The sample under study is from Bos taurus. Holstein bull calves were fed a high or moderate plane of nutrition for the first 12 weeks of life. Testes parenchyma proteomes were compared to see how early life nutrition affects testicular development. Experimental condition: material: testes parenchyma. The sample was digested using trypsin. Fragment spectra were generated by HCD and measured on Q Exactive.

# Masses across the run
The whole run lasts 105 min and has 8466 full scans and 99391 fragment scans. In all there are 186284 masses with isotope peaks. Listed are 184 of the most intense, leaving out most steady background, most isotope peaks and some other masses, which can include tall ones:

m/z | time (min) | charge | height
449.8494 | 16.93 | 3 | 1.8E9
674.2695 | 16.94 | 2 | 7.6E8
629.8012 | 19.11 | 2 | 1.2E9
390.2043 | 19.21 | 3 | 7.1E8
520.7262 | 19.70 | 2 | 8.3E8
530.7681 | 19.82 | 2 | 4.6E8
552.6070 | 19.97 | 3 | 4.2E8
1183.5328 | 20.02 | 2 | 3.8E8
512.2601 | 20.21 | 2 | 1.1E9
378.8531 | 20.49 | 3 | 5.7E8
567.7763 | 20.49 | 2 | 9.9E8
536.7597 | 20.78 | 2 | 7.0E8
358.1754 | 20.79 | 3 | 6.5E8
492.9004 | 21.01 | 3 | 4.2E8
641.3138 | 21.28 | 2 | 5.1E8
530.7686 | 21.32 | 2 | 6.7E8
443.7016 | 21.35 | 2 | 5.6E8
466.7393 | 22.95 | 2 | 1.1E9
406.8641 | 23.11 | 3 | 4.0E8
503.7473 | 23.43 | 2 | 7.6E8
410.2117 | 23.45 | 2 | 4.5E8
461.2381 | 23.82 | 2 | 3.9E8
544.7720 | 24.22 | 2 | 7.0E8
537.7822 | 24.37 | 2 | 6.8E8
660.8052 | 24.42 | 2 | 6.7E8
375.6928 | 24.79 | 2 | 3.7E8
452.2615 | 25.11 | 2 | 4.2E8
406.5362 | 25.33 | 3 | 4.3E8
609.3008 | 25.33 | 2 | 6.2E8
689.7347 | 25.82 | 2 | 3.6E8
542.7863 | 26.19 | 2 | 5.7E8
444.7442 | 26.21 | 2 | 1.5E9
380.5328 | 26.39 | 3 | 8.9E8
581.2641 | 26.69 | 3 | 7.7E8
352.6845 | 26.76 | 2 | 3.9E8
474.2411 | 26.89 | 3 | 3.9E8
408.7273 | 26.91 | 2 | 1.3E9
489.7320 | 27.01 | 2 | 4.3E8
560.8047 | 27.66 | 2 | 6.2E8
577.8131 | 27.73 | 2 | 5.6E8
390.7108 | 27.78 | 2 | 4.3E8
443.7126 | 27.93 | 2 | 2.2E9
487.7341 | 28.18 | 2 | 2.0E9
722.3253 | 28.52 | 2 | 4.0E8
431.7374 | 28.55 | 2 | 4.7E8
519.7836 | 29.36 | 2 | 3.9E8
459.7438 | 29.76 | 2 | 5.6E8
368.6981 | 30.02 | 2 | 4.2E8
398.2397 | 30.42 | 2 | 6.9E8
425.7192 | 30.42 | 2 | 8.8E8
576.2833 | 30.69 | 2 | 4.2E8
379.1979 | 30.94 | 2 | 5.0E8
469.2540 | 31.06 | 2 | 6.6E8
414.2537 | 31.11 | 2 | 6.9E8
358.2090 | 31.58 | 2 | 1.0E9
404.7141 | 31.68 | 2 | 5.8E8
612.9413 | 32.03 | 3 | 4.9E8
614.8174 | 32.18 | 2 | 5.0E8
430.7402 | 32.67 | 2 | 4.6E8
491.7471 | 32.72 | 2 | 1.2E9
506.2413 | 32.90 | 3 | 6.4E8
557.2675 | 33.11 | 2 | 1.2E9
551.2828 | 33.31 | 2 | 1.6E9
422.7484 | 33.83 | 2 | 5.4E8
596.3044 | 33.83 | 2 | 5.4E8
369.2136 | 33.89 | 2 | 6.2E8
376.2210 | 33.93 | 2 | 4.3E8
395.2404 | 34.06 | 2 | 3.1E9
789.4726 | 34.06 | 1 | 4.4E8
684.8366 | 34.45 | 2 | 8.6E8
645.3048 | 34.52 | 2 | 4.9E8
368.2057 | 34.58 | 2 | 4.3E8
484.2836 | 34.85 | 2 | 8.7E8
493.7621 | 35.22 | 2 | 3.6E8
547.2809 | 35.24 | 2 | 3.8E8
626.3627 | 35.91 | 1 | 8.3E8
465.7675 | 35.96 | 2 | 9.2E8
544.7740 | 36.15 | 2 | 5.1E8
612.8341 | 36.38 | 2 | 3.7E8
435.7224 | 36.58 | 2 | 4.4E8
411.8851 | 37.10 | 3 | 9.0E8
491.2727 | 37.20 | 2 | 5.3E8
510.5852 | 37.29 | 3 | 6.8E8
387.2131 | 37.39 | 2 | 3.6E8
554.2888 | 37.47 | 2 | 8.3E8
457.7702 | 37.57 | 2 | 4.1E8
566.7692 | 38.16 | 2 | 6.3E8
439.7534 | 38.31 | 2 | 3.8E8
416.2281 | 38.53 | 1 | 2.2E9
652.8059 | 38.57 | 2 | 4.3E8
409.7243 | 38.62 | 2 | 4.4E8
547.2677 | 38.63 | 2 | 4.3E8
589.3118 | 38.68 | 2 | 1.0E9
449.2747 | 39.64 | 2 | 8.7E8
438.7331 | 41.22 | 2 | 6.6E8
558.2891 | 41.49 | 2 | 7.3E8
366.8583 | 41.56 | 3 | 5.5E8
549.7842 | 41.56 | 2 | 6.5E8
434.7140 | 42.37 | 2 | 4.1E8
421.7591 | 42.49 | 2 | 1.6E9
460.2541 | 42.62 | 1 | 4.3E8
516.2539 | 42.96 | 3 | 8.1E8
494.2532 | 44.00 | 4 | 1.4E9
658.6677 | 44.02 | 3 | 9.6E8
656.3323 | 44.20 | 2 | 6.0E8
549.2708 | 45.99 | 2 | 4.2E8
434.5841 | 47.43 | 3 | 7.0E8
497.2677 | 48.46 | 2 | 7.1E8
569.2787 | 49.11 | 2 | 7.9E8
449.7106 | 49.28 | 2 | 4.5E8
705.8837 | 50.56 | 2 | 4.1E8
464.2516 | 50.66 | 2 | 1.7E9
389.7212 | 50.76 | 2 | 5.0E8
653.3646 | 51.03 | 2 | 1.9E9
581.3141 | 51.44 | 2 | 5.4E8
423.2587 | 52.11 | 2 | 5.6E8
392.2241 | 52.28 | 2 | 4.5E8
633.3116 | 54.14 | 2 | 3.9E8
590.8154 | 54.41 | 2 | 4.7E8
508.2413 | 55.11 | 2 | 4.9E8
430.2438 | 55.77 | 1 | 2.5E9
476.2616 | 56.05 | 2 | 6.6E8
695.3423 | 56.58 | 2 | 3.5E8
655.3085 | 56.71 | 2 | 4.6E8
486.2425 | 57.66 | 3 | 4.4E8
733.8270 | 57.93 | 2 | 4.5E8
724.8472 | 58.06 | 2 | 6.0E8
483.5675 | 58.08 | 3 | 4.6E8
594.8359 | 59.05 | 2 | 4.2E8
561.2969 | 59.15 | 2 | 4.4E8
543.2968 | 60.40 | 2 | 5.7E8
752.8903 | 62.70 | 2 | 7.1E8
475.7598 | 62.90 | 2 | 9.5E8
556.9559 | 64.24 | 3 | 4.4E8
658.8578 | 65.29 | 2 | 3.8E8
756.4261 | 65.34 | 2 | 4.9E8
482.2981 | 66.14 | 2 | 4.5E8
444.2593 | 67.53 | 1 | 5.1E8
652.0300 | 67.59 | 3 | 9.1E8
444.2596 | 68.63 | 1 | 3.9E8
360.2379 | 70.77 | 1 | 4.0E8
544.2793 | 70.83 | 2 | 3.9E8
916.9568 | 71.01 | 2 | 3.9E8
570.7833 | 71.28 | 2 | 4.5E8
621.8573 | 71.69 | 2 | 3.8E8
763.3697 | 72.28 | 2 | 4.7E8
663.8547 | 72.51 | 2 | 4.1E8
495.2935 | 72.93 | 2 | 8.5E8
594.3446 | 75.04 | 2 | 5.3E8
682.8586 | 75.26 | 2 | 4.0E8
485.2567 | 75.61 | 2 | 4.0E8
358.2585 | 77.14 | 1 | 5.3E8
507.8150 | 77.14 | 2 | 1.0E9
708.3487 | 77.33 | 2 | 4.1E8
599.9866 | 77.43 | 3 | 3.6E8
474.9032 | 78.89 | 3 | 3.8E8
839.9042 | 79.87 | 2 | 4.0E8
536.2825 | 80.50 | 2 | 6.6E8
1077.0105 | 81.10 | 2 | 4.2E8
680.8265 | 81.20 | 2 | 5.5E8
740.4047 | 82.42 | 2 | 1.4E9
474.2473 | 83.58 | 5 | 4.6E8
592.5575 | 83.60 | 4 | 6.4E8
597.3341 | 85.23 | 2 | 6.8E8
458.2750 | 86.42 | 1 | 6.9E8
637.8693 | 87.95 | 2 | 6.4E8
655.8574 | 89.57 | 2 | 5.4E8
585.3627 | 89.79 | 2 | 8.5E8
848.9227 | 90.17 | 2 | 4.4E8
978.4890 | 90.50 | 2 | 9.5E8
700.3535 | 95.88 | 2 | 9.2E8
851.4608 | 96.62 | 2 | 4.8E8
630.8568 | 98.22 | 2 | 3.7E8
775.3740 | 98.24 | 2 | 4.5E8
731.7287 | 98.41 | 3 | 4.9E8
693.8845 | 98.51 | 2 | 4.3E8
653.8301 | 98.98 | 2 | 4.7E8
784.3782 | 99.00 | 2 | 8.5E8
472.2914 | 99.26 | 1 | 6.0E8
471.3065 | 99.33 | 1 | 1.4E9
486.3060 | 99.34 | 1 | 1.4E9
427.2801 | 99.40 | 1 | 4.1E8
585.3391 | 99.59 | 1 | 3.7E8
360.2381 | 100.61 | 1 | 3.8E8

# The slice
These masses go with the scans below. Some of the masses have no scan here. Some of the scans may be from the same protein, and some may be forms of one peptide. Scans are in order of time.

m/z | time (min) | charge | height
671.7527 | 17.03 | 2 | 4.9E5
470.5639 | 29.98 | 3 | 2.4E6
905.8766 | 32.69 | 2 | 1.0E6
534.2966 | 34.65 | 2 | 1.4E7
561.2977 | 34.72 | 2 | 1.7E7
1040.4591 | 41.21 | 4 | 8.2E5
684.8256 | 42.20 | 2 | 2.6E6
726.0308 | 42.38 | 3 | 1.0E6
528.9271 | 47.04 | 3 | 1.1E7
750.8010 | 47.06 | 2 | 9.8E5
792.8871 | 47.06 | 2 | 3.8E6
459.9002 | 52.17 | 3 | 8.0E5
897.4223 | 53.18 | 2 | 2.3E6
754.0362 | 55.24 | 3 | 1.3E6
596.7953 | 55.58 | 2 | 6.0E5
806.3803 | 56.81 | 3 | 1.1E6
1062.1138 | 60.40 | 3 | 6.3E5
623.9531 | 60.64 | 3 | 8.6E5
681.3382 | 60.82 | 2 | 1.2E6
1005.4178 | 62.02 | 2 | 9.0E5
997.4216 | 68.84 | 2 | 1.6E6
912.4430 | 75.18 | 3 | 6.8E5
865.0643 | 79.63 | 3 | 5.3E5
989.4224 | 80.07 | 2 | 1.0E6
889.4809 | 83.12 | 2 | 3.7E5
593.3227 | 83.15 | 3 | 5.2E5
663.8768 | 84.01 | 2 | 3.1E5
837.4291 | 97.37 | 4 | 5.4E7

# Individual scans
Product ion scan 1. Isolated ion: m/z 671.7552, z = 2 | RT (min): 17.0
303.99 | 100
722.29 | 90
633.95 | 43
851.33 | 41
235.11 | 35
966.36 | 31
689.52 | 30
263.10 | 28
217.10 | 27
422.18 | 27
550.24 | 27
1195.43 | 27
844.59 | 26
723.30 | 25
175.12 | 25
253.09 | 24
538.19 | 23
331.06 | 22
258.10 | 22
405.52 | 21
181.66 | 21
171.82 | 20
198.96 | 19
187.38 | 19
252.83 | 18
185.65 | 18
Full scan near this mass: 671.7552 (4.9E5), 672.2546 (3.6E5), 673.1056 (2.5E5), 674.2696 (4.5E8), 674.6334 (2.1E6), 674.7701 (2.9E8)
Best match: FDNDEGDQC(+57.02)SR (secure)
Fragment ions: {"y6": 722.29, "y7": 851.33, "a2": 235.11, "y8": 966.36, "b2": 263.10, "y3": 422.18, "y4": 550.24, "y10": 1195.43, "y1": 175.12}

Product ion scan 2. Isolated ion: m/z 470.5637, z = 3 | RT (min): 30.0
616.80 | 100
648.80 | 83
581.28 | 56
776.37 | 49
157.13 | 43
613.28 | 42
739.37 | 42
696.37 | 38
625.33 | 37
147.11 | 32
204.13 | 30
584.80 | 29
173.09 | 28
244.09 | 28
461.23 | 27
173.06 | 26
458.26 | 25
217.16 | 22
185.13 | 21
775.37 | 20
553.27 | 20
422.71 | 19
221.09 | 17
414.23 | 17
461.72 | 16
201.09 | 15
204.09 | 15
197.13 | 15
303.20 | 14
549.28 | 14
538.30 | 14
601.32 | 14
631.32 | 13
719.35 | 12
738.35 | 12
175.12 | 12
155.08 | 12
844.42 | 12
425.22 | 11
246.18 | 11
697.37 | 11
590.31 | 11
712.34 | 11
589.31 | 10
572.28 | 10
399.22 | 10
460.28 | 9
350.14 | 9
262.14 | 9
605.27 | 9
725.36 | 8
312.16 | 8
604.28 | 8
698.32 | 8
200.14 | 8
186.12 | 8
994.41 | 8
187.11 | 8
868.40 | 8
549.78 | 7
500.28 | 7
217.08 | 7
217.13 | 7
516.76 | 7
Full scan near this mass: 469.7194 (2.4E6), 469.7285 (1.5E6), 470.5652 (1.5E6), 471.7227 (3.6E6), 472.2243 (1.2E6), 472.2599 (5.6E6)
Best match: LAEM(+15.99)DRDLM(+15.99)VGK (probable)
Fragment ions: {"y11-CH4SO²⁺": 616.80, "y11²⁺": 648.80, "y10-CH4SO²⁺": 581.28, "a2": 157.13, "y10²⁺": 613.28, "y1": 147.11, "y2": 204.13, "b2": 185.13, "y3": 303.20, "y10-H2O²⁺": 604.28, "y2-H2O": 186.12, "y2-NH3": 187.11}
Probably mixed in: YGEMPVDK, 2+, precursor 469.72. Ions: b2 221.09, y2 262.14, b3 350.14, y4 458.26, y5 589.31, y7 775.37

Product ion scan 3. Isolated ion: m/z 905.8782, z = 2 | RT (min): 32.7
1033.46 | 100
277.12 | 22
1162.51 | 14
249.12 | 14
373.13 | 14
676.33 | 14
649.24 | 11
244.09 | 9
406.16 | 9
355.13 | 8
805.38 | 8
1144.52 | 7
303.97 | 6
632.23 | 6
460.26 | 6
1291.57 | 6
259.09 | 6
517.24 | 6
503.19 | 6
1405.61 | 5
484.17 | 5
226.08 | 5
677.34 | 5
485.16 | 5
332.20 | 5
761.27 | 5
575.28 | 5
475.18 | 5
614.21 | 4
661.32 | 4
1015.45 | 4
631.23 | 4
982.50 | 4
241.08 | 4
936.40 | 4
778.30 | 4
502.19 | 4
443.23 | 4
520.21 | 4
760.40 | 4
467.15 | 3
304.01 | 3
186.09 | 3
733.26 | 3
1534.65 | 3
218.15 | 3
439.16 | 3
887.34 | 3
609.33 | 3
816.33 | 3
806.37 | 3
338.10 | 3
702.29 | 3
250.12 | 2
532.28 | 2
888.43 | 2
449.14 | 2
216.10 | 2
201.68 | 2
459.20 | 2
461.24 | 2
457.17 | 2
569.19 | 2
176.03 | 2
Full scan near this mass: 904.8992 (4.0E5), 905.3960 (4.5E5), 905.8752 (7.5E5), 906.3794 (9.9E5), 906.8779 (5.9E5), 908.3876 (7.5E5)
Best match: FEENEEPMETDQNAK (secure)
Fragment ions: {"y9": 1033.46, "b2": 277.12, "y10": 1162.51, "a2": 249.12, "y6": 676.33, "b5": 649.24, "internal-EN": 244.09, "b3": 406.16, "y7": 805.38, "y10-H2O": 1144.52, "b5-NH3": 632.23, "y4": 460.26, "y11": 1291.57, "internal-EE": 259.09, "y9²⁺": 517.24, "b4-NH3": 503.19, "y12": 1405.61, "internal-EN-H2O": 226.08, "y3": 332.20, "b6-NH3": 761.27, "y5": 575.28, "y9-H2O": 1015.45, "b5-H2O": 631.23, "y8": 936.40, "b6": 778.30, "b4-H2O": 502.19, "y4-NH3": 443.23, "b4": 520.21, "y13": 1534.65, "y2": 218.15, "internal-EN-CO": 216.10, "internal-PMET": 459.20}

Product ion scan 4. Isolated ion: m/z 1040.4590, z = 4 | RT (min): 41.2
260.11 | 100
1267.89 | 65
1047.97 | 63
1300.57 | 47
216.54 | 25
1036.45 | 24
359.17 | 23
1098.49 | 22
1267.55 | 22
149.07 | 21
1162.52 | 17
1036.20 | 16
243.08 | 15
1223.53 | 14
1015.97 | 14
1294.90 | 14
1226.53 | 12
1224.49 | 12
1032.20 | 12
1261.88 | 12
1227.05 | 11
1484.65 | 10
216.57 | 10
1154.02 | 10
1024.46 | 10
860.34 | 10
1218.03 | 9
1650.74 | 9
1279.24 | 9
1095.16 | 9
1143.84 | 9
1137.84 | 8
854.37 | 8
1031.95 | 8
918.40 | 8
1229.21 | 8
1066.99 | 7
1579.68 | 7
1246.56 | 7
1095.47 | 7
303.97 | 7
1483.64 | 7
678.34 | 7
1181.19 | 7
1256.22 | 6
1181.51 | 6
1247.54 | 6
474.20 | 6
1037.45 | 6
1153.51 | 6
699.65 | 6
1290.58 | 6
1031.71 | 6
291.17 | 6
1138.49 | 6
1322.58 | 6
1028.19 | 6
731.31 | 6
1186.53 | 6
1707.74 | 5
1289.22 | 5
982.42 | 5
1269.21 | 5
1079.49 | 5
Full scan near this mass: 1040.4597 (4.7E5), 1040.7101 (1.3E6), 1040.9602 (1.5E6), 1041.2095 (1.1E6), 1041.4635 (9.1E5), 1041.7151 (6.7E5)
Best match: MQVDQEEPHVEEQQQQTPAENRVESEEM(+15.99)ETSQAGSK (probable)
Fragment ions: {"b2": 260.11, "y33³⁺ iso1": 1267.89, "y19²⁺": 1047.97, "y34³⁺": 1300.57, "precursor-NH3⁴⁺ iso1": 1036.45, "b3": 359.17, "y20²⁺": 1098.49, "y33³⁺": 1267.55, "y21²⁺": 1162.52, "precursor-NH3⁴⁺": 1036.20, "b2-NH3": 243.08, "y19-CH4SO²⁺": 1015.97, "y21-NH3²⁺": 1154.02, "precursor-CH4SO⁴⁺": 1024.46, "b7": 860.34, "y22-NH3²⁺": 1218.03, "b14²⁺": 854.37, "b15²⁺": 918.40, "y32³⁺": 1229.21, "b13": 1579.68, "y26²⁺": 1483.64, "y7": 678.34, "b20²⁺": 1181.51, "b4": 474.20, "y21-H2O²⁺": 1153.51, "y23²⁺": 1290.58, "y3": 291.17, "b11": 1322.58, "b6": 731.31, "y31³⁺": 1186.53, "b14": 1707.74, "b16²⁺": 982.42}

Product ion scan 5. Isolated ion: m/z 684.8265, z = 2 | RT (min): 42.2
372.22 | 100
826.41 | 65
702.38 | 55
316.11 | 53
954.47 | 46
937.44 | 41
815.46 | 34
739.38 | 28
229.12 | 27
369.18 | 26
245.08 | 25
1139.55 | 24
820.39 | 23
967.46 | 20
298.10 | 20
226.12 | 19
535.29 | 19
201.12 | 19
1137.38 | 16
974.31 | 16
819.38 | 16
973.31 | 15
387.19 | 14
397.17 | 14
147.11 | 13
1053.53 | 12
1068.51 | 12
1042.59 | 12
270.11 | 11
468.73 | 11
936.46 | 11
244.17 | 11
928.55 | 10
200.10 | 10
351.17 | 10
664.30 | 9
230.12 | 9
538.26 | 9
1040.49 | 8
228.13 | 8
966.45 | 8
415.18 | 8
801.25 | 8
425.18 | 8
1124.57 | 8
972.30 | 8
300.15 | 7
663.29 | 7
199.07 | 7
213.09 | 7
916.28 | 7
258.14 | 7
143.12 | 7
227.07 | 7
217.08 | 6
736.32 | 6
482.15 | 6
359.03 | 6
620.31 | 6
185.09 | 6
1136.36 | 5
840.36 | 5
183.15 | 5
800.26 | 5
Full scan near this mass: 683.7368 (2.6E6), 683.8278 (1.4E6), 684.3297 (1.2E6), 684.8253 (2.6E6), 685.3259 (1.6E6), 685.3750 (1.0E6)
Best match: EDAVQSGFYPQK (secure)
Fragment ions: {"y3": 372.22, "y7": 826.41, "b3": 316.11, "y8": 954.47, "y8-NH3": 937.44, "y6": 739.38, "b2": 245.08, "b3-H2O": 298.10, "internal-PQ": 226.12, "y4": 535.29, "a4": 387.19, "b4-H2O": 397.17, "y1": 147.11, "y9": 1053.53, "y8-H2O²⁺": 468.73, "y8-H2O": 936.46, "internal-VQ": 228.13, "b4": 415.18, "y10": 1124.57, "y2-NH3": 258.14, "b2-H2O": 227.07, "a2": 217.08}
Probably mixed in: GAAQNIIPASTGAAK, 2+, precursor 685.38. Ions: b3 200.10, y8 702.38, y9 815.46, y10 928.55, y11 1042.59

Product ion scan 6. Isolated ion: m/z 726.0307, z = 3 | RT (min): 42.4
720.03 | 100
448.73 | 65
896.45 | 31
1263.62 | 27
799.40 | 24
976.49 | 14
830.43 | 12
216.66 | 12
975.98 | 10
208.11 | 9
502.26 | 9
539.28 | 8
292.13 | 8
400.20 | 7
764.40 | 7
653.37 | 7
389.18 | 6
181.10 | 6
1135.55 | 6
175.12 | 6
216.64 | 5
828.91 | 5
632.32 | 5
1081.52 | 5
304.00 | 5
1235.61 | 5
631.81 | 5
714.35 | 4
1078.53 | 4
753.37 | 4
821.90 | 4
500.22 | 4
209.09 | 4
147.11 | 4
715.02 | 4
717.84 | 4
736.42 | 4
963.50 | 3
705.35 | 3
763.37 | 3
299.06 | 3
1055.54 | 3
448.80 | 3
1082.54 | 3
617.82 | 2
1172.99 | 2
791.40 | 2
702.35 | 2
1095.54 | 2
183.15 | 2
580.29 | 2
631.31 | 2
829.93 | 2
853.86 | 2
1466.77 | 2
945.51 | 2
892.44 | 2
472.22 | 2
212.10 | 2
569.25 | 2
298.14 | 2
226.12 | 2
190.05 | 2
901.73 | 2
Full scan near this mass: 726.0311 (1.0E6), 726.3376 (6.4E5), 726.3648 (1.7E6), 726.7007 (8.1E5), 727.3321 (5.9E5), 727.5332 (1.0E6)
Best match: QPYQPRPLDGQPPAEPTER (secure)
Fragment ions: {"precursor-H2O³⁺": 720.03, "y8²⁺": 448.73, "y8": 896.45, "b11-NH3": 1263.62, "y7": 799.40, "y17²⁺ iso1": 976.49, "y15²⁺": 830.43, "y17²⁺": 975.98, "b2-H2O": 208.11, "y4": 502.26, "b9-H2O²⁺": 539.28, "internal-YQ": 292.13, "y7²⁺": 400.20, "b14-H2O²⁺": 764.40, "b3": 389.18, "b10-NH3": 1135.55, "y1": 175.12, "b15-H2O²⁺": 828.91, "b11-NH3²⁺": 632.32, "y10": 1081.52, "b11-H2O²⁺": 631.81, "b9-NH3": 1078.53, "b6-NH3": 753.37, "y15-NH3²⁺": 821.90, "b4-NH3": 500.22, "b2-NH3": 209.09, "b8-NH3": 963.50, "y6": 702.35, "b9": 1095.54, "y5": 631.31, "internal-PAE": 298.14, "b2": 226.12}

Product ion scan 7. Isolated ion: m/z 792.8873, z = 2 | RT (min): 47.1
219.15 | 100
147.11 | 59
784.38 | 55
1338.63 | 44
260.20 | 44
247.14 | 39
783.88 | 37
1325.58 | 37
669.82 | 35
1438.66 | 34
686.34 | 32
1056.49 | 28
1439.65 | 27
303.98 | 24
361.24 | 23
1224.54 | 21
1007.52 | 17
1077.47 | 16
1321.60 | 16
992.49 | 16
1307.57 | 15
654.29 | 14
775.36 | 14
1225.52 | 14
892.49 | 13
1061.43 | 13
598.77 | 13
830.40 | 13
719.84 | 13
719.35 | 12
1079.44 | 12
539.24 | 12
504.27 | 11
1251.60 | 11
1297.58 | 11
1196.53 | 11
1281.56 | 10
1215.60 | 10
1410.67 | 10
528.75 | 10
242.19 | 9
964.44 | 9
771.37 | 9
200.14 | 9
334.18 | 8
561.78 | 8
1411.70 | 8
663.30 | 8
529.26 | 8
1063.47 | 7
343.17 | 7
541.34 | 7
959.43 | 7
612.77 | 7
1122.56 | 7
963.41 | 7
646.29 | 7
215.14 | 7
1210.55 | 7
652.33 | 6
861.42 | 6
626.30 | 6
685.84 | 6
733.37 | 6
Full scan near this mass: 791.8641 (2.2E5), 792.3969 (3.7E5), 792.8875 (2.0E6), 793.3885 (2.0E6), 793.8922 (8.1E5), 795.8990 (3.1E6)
Best match: FVSEDDRNNFTLK (secure)
Fragment ions: {"a2": 219.15, "y1": 147.11, "precursor-NH3²⁺": 784.38, "y11": 1338.63, "y2": 260.20, "b2": 247.14, "precursor-H2O²⁺": 783.88, "b11": 1325.58, "y11²⁺": 669.82, "b12": 1438.66, "y3": 361.24, "b10": 1224.54, "y8": 1007.52, "b9": 1077.47, "y11-NH3": 1321.60, "b11-H2O": 1307.57, "b11-H2O²⁺": 654.29, "y7": 892.49, "b12²⁺": 719.84, "y12²⁺": 719.35, "b9²⁺": 539.24, "y8²⁺": 504.27, "y10": 1251.60, "a11": 1297.58, "a10": 1196.53, "a12": 1410.67, "y2-H2O": 242.19, "b3": 334.18, "y9²⁺": 561.78, "b11²⁺": 663.30, "b10²⁺": 612.77, "y9": 1122.56, "b8": 963.41, "internal-TL": 215.14, "y10²⁺": 626.30}

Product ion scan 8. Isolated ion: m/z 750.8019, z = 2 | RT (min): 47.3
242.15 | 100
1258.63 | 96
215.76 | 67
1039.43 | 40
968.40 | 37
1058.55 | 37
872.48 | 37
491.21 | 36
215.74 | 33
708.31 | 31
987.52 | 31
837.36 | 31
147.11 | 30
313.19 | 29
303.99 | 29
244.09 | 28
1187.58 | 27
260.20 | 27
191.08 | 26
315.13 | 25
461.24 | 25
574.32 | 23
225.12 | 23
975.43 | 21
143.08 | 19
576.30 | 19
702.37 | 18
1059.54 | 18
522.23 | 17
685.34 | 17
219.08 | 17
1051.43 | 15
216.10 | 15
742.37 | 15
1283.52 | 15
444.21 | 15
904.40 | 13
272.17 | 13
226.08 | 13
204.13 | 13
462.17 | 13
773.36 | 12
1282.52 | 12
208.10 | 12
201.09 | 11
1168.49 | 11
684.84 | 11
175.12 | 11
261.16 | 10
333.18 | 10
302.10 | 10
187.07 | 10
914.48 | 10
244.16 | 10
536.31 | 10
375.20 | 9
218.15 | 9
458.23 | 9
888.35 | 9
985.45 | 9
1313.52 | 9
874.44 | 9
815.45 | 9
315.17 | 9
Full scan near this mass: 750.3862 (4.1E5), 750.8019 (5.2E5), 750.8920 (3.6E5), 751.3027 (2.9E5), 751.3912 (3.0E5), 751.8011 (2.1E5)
Best match: SMNEAMEWM(+15.99)NNK (secure)
Fragment ions: {"y8": 1039.43, "y7": 968.40, "y5": 708.31, "y6": 837.36, "y1": 147.11, "a2": 191.08, "internal-NEA": 315.13, "y8-CH4SO": 975.43, "y4": 522.23, "b2": 219.08, "y10 iso1": 1283.52, "y7-CH4SO": 904.40, "b4": 462.17, "y6-CH4SO": 773.36, "y10": 1282.52, "y9": 1168.49, "y2": 261.16, "y3": 375.20, "y4-CH4SO": 458.23}

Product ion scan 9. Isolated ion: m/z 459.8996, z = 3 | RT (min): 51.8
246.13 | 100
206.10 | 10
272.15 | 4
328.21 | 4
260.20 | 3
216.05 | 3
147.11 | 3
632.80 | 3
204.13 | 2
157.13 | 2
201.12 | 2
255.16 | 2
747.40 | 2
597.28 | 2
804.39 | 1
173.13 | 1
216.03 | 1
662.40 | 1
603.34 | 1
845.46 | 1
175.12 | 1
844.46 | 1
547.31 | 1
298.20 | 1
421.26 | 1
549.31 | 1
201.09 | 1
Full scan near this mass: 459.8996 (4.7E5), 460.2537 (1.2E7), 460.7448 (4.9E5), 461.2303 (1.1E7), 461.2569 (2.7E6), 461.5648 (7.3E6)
Relative to scan 2, this peptide measures about 31.99 Da lighter. Shared peaks include scan 2's y1 and y2. Shifted by that mass, divided by the ion's charge: scan 2's y10²⁺ to 597.28, y11²⁺ to 632.80.
Best match: LAEMDRDLMVGK (probable)
Fragment ions: {"y1": 147.11, "y11²⁺": 632.80, "y2": 204.13, "a2": 157.13, "y10²⁺": 597.28}

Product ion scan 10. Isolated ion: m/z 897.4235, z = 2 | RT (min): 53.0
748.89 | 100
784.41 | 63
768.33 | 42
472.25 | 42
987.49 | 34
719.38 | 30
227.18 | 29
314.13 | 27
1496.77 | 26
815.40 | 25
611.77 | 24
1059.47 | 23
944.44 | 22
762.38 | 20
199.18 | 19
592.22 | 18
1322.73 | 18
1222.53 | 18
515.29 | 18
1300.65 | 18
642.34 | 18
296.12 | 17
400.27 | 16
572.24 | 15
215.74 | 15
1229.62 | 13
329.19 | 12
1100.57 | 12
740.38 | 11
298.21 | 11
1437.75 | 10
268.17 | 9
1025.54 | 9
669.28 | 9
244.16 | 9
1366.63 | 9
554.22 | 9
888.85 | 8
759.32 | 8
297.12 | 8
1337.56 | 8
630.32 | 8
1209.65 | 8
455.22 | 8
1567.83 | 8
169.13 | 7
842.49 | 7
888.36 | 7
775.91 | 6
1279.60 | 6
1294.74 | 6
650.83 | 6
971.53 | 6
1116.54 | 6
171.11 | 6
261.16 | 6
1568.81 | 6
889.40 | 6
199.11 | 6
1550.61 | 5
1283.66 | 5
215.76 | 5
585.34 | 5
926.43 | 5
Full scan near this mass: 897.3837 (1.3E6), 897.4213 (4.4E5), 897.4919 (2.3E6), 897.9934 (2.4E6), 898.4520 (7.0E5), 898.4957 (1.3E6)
Best match: EQGLSYEPQPPYTER (probable)
Fragment ions: {"y8": 987.49, "y6": 762.38, "y11": 1366.63, "b3-H2O": 297.12, "y10": 1279.60, "y9": 1116.54}
Probably mixed in: LIAPVAEEETRIPNNK, 2+, precursor 897.49. Ions: b2 227.18, y2 261.16, b3 298.21, y4 472.25, y5 585.34, y7 842.49, y8 971.53, y9 1100.57, b11 1209.65, y10 1229.62, y11 1300.65, b12 1322.73, y13 1496.77

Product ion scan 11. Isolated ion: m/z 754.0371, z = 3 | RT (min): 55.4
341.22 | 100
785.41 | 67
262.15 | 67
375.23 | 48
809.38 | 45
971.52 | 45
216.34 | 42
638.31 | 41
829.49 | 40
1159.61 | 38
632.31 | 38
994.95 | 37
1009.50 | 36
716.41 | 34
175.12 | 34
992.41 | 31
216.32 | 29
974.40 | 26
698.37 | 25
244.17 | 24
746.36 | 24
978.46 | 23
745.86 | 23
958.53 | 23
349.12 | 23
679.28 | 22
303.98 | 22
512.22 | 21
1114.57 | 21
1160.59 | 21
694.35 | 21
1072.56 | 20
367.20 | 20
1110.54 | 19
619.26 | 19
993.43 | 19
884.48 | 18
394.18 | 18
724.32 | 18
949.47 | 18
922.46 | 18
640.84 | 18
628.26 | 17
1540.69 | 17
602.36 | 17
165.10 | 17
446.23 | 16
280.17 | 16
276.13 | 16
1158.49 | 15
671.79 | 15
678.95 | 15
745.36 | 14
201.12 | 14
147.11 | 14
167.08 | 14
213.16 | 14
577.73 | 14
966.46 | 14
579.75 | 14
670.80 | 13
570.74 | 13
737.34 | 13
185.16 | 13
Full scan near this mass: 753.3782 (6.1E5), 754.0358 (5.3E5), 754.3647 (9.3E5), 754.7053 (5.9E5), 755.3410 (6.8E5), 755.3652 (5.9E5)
Best match: METTHSFGTPSISVSTQQPPK (probable)
Fragment ions: {"y3": 341.22, "y7": 785.41, "y9": 971.52, "b9": 992.41, "b9-H2O": 974.40, "y6": 698.37, "y2": 244.17, "y8": 884.48, "b11-H2O": 1158.49, "y1": 147.11, "b11-H2O²⁺": 579.75}

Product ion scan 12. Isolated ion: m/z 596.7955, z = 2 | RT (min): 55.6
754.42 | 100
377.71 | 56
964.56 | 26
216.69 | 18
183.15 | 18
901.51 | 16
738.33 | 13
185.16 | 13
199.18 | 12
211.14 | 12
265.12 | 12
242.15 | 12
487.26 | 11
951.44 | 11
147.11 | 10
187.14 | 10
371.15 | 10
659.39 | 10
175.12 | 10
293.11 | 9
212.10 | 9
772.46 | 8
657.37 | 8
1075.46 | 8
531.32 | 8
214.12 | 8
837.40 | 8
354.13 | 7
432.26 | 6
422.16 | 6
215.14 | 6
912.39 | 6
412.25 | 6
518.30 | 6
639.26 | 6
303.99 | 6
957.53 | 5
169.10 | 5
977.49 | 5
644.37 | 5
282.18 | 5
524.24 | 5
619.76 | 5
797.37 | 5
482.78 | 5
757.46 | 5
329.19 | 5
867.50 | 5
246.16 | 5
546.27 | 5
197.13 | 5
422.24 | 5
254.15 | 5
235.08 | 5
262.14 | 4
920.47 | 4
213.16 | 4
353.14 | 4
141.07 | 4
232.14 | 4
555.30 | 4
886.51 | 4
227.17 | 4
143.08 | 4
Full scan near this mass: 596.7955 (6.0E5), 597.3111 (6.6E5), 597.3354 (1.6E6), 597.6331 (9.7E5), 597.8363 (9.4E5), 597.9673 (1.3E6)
Best match: AAVNVVDFDDK (probable)
Fragment ions: {"y6": 738.33, "b3": 242.15, "y8": 951.44, "y1": 147.11, "y7": 837.40, "y5": 639.26, "y4": 524.24, "y2": 262.14, "b2": 143.08}
Probably mixed in: YEELQVTVGR, 2+, precursor 597.31. Ions: y1 175.12, y2 232.14, b2 293.11, b3 422.16, y4 432.26, y5 531.32, y7 772.46, y8 901.51

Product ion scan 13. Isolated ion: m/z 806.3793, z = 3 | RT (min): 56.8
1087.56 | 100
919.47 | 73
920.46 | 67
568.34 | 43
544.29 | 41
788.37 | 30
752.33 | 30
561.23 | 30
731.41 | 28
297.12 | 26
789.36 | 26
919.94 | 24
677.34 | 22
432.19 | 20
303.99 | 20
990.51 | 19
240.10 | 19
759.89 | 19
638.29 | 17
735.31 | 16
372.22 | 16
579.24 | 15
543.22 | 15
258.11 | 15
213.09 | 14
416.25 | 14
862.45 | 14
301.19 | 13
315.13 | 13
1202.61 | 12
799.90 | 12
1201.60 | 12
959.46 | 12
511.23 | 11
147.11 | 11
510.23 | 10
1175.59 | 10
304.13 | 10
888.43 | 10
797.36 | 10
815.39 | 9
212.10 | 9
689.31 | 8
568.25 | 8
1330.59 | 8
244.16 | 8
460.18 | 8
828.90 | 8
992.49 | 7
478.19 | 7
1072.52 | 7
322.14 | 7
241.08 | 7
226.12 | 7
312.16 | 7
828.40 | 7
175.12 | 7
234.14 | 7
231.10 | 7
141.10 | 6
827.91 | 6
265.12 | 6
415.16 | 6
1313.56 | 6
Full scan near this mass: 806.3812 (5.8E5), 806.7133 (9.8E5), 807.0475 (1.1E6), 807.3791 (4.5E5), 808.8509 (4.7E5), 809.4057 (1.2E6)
Best match: EQGYTPSGPGNQNPAGMYPVAGPK (secure)
Fragment ions: {"y11": 1087.56, "y9": 919.47, "y6": 568.34, "y11²⁺": 544.29, "b5-H2O": 561.23, "y7": 731.41, "b3-H2O": 297.12, "y19²⁺": 919.94, "y10": 990.51, "b2-H2O": 240.10, "y4": 372.22, "b5": 579.24, "b2": 258.11, "y8": 862.45, "y3": 301.19, "b3": 315.13, "y12 iso1": 1202.61, "y12": 1201.60, "internal-PGNQN": 511.23, "y1": 147.11, "internal-PSGPGN": 510.23, "internal-GYT-H2O": 304.13, "internal-NP": 212.10, "y2": 244.16, "b4-H2O": 460.18, "b4": 478.19, "internal-GYT": 322.14, "b2-NH3": 241.08, "internal-PAG": 226.12, "y17²⁺": 827.91, "internal-YT": 265.12, "b13-NH3": 1313.56}

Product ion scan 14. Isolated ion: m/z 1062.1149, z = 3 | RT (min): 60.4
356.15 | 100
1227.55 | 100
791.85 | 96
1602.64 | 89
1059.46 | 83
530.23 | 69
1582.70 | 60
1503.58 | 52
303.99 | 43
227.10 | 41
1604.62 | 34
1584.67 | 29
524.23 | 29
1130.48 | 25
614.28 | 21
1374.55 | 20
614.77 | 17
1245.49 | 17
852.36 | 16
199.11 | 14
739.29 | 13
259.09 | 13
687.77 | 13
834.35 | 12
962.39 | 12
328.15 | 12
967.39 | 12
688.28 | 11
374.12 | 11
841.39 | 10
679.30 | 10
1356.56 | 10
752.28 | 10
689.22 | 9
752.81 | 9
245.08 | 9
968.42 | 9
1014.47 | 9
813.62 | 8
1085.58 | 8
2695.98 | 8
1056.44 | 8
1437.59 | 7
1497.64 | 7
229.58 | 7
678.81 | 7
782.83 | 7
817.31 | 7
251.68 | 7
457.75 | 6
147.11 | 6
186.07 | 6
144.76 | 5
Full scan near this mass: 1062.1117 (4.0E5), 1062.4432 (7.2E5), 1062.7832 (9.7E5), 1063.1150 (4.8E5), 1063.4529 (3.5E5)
Best match: DLDEHELDYDEEVPEEPAPGAQEDDAEK (secure)
Fragment ions: {"internal-PEE": 356.15, "y12": 1227.55, "y15²⁺": 791.85, "b13": 1602.64, "y10": 1059.46, "y10²⁺": 530.23, "y15": 1582.70, "b12": 1503.58, "internal-PE": 227.10, "internal-PEEPA": 524.23, "b9": 1130.48, "y12²⁺": 614.28, "b11": 1374.55, "b10": 1245.49, "b7": 852.36, "internal-PE-CO": 199.11, "b6": 739.29, "internal-EE": 259.09, "b11²⁺": 687.77, "y7": 834.35, "y9": 962.39, "b8": 967.39, "y6-H2O": 688.28, "internal-DEE": 374.12, "y16²⁺": 841.39, "y24²⁺": 1356.56, "b12²⁺": 752.28, "internal-DE": 245.08, "precursor-NH3³⁺": 1056.44, "y13²⁺": 678.81, "y15-H2O²⁺": 782.83, "y7-NH3": 817.31, "y1": 147.11}

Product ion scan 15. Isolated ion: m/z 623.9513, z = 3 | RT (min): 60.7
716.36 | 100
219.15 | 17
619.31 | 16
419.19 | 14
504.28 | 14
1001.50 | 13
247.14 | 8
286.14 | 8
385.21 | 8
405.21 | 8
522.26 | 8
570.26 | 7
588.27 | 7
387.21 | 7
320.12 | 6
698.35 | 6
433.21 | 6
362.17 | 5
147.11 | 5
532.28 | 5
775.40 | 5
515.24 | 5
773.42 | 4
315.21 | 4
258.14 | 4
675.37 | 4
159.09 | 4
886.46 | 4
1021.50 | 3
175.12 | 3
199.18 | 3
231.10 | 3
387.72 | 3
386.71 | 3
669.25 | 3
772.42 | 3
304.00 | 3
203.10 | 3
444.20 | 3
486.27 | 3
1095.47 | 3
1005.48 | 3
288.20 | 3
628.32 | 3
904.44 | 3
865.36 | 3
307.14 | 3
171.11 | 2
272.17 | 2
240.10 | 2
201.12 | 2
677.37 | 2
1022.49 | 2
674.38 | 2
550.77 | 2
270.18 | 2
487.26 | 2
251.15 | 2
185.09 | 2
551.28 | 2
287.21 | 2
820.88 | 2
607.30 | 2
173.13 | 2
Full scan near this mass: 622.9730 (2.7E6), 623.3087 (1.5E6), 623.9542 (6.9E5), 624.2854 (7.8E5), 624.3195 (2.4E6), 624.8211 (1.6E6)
Best match: TEGEHDPVTEFIAHC(+57.02)K (probable)
Fragment ions: {"y1": 147.11, "y6": 775.40, "y4": 515.24, "b2": 231.10, "b6": 669.25, "a2": 203.10, "y3": 444.20, "b10": 1095.47, "y8": 1005.48, "y5": 628.32, "y7": 904.44, "b8": 865.36, "y2": 307.14}
Probably mixed in: VFDGIPPPYDK, 2+, precursor 624.32. Ions: b2 247.14, b3 362.17, b4 419.19, y4 522.26, b5 532.28, y5 619.31, y6 716.36, y9 1001.50

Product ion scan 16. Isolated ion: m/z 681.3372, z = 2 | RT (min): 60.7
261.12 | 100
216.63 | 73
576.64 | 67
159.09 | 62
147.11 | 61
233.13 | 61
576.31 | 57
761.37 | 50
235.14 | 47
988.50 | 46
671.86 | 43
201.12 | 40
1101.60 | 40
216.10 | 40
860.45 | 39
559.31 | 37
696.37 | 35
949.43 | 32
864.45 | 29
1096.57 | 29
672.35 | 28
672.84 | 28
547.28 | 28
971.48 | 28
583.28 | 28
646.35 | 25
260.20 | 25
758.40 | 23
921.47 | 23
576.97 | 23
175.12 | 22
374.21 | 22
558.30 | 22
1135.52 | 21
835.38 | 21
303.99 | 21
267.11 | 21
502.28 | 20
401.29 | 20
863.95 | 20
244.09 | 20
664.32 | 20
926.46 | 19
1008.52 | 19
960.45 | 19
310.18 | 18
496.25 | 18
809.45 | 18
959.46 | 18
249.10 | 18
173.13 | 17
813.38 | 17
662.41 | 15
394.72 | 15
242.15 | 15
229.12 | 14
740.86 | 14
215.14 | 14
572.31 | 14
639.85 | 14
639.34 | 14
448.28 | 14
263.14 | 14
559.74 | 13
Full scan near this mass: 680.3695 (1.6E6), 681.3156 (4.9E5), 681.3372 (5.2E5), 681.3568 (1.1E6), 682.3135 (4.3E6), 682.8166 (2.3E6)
Best match: unassigned

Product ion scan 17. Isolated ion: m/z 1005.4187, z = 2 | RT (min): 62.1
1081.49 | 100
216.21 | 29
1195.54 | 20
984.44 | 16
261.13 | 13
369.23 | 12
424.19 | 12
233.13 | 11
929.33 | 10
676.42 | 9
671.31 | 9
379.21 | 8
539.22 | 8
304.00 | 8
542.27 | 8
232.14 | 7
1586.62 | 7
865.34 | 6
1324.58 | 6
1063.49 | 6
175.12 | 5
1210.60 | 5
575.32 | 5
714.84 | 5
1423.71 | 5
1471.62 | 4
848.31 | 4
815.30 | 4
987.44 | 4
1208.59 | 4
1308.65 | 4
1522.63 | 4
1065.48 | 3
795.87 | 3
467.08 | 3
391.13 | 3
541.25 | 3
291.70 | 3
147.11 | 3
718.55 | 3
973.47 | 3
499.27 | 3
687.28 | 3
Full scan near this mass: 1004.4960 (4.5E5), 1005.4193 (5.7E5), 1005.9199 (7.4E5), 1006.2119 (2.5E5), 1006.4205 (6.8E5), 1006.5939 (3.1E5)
Best match: M(+15.99)LYDM(+15.99)ENPPTDEYFGR (secure)
Fragment ions: {"y9": 1081.49, "y10": 1195.54, "y8": 984.44, "b2": 261.13, "b3": 424.19, "a2": 233.13, "b7": 929.33, "y5": 671.31, "y3": 379.21, "b4": 539.22, "y4": 542.27, "y2": 232.14, "b7-CH4SO": 865.34, "y11": 1324.58, "y9-H2O": 1063.49, "y1": 175.12, "y12": 1471.62, "b6": 815.30, "y13-CH4SO": 1522.63, "internal-M(+15.99)EN": 391.13, "y9²⁺": 541.25}

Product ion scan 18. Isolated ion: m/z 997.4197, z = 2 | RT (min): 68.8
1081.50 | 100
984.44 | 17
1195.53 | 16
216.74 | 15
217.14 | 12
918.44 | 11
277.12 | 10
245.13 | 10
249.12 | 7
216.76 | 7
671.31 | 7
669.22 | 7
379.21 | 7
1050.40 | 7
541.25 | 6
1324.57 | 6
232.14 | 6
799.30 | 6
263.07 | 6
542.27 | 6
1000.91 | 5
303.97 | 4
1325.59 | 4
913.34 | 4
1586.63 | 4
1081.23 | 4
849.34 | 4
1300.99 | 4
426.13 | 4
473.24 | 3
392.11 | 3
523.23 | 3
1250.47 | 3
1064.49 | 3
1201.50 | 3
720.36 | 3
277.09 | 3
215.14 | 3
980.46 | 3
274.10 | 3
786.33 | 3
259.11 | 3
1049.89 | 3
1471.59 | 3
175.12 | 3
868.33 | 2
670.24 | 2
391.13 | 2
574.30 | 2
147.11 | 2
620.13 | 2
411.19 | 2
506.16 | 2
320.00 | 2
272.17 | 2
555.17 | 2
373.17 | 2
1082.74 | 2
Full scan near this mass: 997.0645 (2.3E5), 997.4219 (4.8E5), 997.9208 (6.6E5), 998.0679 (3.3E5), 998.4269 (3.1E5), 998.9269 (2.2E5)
Against scan 17, this peptide measures about 16.00 Da lighter. Recurring here: scan 17's y3, y4, y5, y8, y9, y9²⁺, y10 and y11. Shifted by that mass: that scan's b2 to 245.13, b4 to 523.23, b6 to 799.30, b7 to 913.34.
Best match: MLYDM(+15.99)ENPPTDEYFGR (secure)
Fragment ions: {"y9": 1081.50, "y8": 984.44, "y10": 1195.53, "a2": 217.14, "b2": 245.13, "y5": 671.31, "y3": 379.21, "y9²⁺": 541.25, "y11": 1324.57, "y2": 232.14, "b6": 799.30, "internal-DM(+15.99)": 263.07, "y4": 542.27, "b7": 913.34, "y13": 1586.63, "b7-CH4SO": 849.34, "internal-YDM(+15.99)": 426.13, "internal-DM(+15.99)E": 392.11, "b4": 523.23, "internal-M(+15.99)E": 277.09, "y6": 786.33, "y1": 175.12, "internal-M(+15.99)EN": 391.13, "internal-PPTD": 411.19, "internal-DM(+15.99)EN": 506.16, "internal-YDM(+15.99)E": 555.17}

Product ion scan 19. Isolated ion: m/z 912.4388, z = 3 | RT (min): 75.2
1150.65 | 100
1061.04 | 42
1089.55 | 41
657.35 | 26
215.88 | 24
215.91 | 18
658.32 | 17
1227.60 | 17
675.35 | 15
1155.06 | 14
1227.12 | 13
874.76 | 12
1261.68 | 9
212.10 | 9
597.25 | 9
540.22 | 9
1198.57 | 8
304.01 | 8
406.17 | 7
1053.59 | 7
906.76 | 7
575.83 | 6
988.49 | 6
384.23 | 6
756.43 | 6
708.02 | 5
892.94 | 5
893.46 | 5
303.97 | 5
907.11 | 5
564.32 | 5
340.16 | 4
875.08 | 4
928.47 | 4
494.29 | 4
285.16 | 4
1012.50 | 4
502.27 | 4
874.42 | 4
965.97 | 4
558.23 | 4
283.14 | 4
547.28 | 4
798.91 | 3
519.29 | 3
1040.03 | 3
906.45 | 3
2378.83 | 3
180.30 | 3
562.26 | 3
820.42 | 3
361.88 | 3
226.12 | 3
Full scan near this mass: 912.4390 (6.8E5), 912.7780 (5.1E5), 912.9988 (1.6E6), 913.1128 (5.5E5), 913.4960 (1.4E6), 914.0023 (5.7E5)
Best match: GGPAGSMGPPAAPSSFRPEDELEHLTK (probable)
Fragment ions: {"y19²⁺": 1061.04, "y20²⁺": 1089.55, "y11-NH3²⁺": 675.35, "y21²⁺": 1155.06, "y23²⁺": 1227.12, "b3": 212.10, "b8-H2O": 597.25, "b7-H2O": 540.22, "y22²⁺": 1198.57, "precursor-NH3³⁺": 906.76, "y15²⁺": 892.94, "b5": 340.16, "y16²⁺": 928.47, "y18²⁺": 1012.50, "y25³⁺": 874.42, "b7": 558.23, "b4": 283.14, "precursor-H2O³⁺": 906.45, "internal-GPA": 226.12}

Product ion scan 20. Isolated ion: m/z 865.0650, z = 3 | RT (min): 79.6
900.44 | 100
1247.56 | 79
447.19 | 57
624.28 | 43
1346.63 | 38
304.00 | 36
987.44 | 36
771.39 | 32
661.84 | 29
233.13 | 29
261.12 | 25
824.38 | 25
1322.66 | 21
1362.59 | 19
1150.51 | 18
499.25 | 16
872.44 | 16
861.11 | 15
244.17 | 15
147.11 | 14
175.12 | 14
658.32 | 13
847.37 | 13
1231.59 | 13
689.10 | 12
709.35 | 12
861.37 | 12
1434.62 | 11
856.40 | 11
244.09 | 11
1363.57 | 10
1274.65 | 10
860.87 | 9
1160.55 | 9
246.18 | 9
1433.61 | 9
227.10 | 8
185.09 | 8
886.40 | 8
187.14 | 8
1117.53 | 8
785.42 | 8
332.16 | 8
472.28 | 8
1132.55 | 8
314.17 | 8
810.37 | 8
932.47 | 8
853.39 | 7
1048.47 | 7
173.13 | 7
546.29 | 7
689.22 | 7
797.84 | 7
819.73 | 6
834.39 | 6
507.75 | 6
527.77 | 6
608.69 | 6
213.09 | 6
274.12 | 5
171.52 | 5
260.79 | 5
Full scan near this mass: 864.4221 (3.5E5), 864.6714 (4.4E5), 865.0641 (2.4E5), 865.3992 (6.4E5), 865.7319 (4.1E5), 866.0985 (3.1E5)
Best match: DVRDTALEPYADPYYDYEIER (secure)
Fragment ions: {"b8": 900.44, "y9": 1247.56, "internal-PYAD": 447.19, "y9²⁺": 624.28, "b12": 1346.63, "y7": 987.44, "b7": 771.39, "internal-PY-CO": 233.13, "internal-PY": 261.12, "y6": 824.38, "y10": 1362.59, "y8": 1150.51, "b9²⁺": 499.25, "a8": 872.44, "y1": 175.12, "b6": 658.32, "y13²⁺": 847.37, "b11": 1231.59, "y5": 709.35, "y11 iso1": 1434.62, "b10": 1160.55, "y11": 1433.61, "internal-EP": 227.10, "internal-DP-CO": 185.09, "internal-PYA": 332.16, "internal-ALE": 314.17, "y4": 546.29, "internal-DP": 213.09}

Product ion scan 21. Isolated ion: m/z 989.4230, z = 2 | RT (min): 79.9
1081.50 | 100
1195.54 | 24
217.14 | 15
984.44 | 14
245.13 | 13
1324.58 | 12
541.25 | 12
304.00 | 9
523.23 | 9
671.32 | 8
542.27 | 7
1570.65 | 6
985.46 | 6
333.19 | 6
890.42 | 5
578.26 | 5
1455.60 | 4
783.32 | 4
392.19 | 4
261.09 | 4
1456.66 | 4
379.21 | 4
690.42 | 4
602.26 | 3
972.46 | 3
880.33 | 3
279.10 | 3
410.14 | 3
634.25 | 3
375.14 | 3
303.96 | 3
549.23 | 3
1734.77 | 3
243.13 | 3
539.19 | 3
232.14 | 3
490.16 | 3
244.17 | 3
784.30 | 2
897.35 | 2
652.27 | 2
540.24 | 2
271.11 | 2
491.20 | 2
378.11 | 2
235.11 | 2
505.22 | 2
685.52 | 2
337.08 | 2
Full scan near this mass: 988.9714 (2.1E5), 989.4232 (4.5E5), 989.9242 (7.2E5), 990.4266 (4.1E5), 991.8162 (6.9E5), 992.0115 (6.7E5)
Against scan 18, this peptide measures about 15.99 Da lighter. Recurring here: scan 18's y3, y4, y5, y8, y9, y9²⁺, y10 and y11. Shifted by that mass: that scan's b6 to 783.32, b7 to 897.35, y13 to 1570.65.
Best match: MLYDMENPPTDEYFGR (secure)
Fragment ions: {"y9": 1081.50, "y10": 1195.54, "a2": 217.14, "y8": 984.44, "b2": 245.13, "y11": 1324.58, "y9²⁺": 541.25, "b4": 523.23, "y5": 671.32, "y4": 542.27, "y13": 1570.65, "b6": 783.32, "internal-LYD": 392.19, "internal-ME": 261.09, "y3": 379.21, "b7-NH3": 880.33, "internal-YD": 279.10, "internal-YDM": 410.14, "internal-MEN": 375.14, "y2": 232.14, "internal-DMEN": 490.16, "b7": 897.35, "b4-H2O": 505.22}

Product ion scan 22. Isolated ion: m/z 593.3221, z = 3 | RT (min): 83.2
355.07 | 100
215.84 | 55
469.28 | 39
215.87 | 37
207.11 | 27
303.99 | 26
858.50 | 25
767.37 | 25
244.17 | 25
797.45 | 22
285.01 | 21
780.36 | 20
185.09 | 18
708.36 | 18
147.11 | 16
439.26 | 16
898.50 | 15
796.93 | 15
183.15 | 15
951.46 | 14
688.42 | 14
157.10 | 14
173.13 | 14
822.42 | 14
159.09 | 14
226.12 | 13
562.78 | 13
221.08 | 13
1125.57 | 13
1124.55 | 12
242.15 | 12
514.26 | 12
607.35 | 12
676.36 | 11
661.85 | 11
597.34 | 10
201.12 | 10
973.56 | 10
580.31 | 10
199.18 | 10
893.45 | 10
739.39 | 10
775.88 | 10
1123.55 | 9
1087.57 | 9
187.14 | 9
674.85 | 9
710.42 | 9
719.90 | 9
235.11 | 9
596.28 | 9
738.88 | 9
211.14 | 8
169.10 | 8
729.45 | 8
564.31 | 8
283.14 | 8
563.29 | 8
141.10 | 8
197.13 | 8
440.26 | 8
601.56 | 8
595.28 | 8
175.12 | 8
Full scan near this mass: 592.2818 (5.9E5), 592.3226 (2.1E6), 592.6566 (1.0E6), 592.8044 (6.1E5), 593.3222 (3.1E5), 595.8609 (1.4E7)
Best match: PLIDPAC(+57.02)ITSIQPGAPK (secure)
Fragment ions: {"y5": 469.28, "b7": 767.37, "y2": 244.17, "y8": 797.45, "y1": 147.11, "b4": 439.26, "y9": 898.50, "a2": 183.15, "internal-PGA": 226.12, "b6": 607.35, "y13-NH3²⁺": 661.85, "y6-NH3": 580.31, "y7": 710.42, "b2": 211.14, "internal-QPG": 283.14}

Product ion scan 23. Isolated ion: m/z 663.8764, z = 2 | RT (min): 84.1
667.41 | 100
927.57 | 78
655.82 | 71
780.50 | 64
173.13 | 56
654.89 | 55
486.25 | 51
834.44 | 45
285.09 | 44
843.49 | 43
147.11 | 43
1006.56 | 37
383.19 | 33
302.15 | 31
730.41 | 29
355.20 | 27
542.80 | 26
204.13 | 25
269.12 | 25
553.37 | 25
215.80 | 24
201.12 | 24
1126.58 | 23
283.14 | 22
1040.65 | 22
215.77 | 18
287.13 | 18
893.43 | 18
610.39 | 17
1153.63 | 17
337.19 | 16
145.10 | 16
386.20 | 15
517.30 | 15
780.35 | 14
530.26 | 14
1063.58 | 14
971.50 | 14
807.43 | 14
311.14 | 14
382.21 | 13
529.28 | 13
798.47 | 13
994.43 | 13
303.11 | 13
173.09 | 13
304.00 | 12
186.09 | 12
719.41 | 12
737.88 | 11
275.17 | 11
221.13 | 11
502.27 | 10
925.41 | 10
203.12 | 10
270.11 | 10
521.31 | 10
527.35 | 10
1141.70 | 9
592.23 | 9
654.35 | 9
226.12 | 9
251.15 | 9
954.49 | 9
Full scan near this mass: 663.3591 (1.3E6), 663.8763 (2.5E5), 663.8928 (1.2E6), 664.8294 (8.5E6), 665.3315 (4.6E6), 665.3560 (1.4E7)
Best match: AAC(+57.02)LLDGVPVALK (probable)
Fragment ions: {"y1": 147.11, "b5": 529.28, "y8": 798.47, "b3": 303.11, "y5": 527.35}
Probably mixed in: ATFYLNVLEQK, 2+, precursor 663.36. Ions: b2 173.09, y2 275.17, y4 517.30, y6 730.41, y7 843.49, y8 1006.56, y9 1153.63

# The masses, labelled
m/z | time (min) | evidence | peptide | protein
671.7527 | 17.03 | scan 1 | FDNDEGDQC(+57.02)SR | PDE5A
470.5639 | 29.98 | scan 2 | LAEM(+15.99)DRDLM(+15.99)VGK | LZIC
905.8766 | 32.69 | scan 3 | FEENEEPMETDQNAK | HSPA4
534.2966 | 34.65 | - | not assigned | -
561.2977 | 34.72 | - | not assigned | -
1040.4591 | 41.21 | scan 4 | MQVDQEEPHVEEQQQQTPAENRVESEEM(+15.99)ETSQAGSK | HSPA4
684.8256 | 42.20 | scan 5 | EDAVQSGFYPQK | TJP1
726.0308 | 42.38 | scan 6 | QPYQPRPLDGQPPAEPTER | TJP1
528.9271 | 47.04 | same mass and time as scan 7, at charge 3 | FVSEDDRNNFTLK | HSPA4
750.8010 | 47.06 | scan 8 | SMNEAMEWM(+15.99)NNK | HSPA4
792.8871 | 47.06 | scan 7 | FVSEDDRNNFTLK | HSPA4
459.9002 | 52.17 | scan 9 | LAEMDRDLMVGK | LZIC
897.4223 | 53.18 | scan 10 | EQGLSYEPQPPYTER | TJP1
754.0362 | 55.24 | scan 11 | METTHSFGTPSISVSTQQPPK | LPP
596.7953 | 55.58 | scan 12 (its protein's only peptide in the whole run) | AAVNVVDFDDK | BTRC (rests on one peptide)
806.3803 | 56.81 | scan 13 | EQGYTPSGPGNQNPAGMYPVAGPK | LPP
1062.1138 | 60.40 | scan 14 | DLDEHELDYDEEVPEEPAPGAQEDDAEK | ZC3H18
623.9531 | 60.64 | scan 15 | TEGEHDPVTEFIAHC(+57.02)K | NELFCD
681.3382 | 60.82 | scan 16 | not assigned | -
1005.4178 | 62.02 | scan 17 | M(+15.99)LYDM(+15.99)ENPPTDEYFGR | LPP
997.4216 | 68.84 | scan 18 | MLYDM(+15.99)ENPPTDEYFGR | LPP
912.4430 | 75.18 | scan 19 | GGPAGSMGPPAAPSSFRPEDELEHLTK | LPP
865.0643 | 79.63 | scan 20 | DVRDTALEPYADPYYDYEIER | ZC3H18
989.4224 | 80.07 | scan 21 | MLYDMENPPTDEYFGR | LPP
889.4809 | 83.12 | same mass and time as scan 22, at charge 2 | PLIDPAC(+57.02)ITSIQPGAPK | PAK4
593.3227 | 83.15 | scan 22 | PLIDPAC(+57.02)ITSIQPGAPK | PAK4
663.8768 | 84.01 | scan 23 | AAC(+57.02)LLDGVPVALK | NEK7
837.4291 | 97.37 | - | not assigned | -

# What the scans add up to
- Scans 3, 4, 7 and 8: 4 peptides of Heat shock 70 kDa protein 4 (HSPA4, E1BBY7). These scans cover residues 503-517, 522-557, 639-651 and 737-748 of its 840 residues.
- Scans 5, 6 and 10: 3 peptides of Zona occludens protein 1 (TJP1, A0AAA9S4Y0). These scans cover residues 1126-1140, 1190-1208 and 1580-1591 of its 1855 residues.
- Scans 11, 13, 17, 18, 19 and 21: 4 peptides of LIM domain containing preferred translocation partner in lipoma (LPP, E1BMD6). These scans cover residues 23-43, 331-354, 374-400 and 402-417 of its 614 residues.
- Scans 14 and 20: 2 peptides of Zinc finger CCCH-type containing 18 (ZC3H18, G3MX37). These scans cover residues 108-135 and 367-387 of its 960 residues.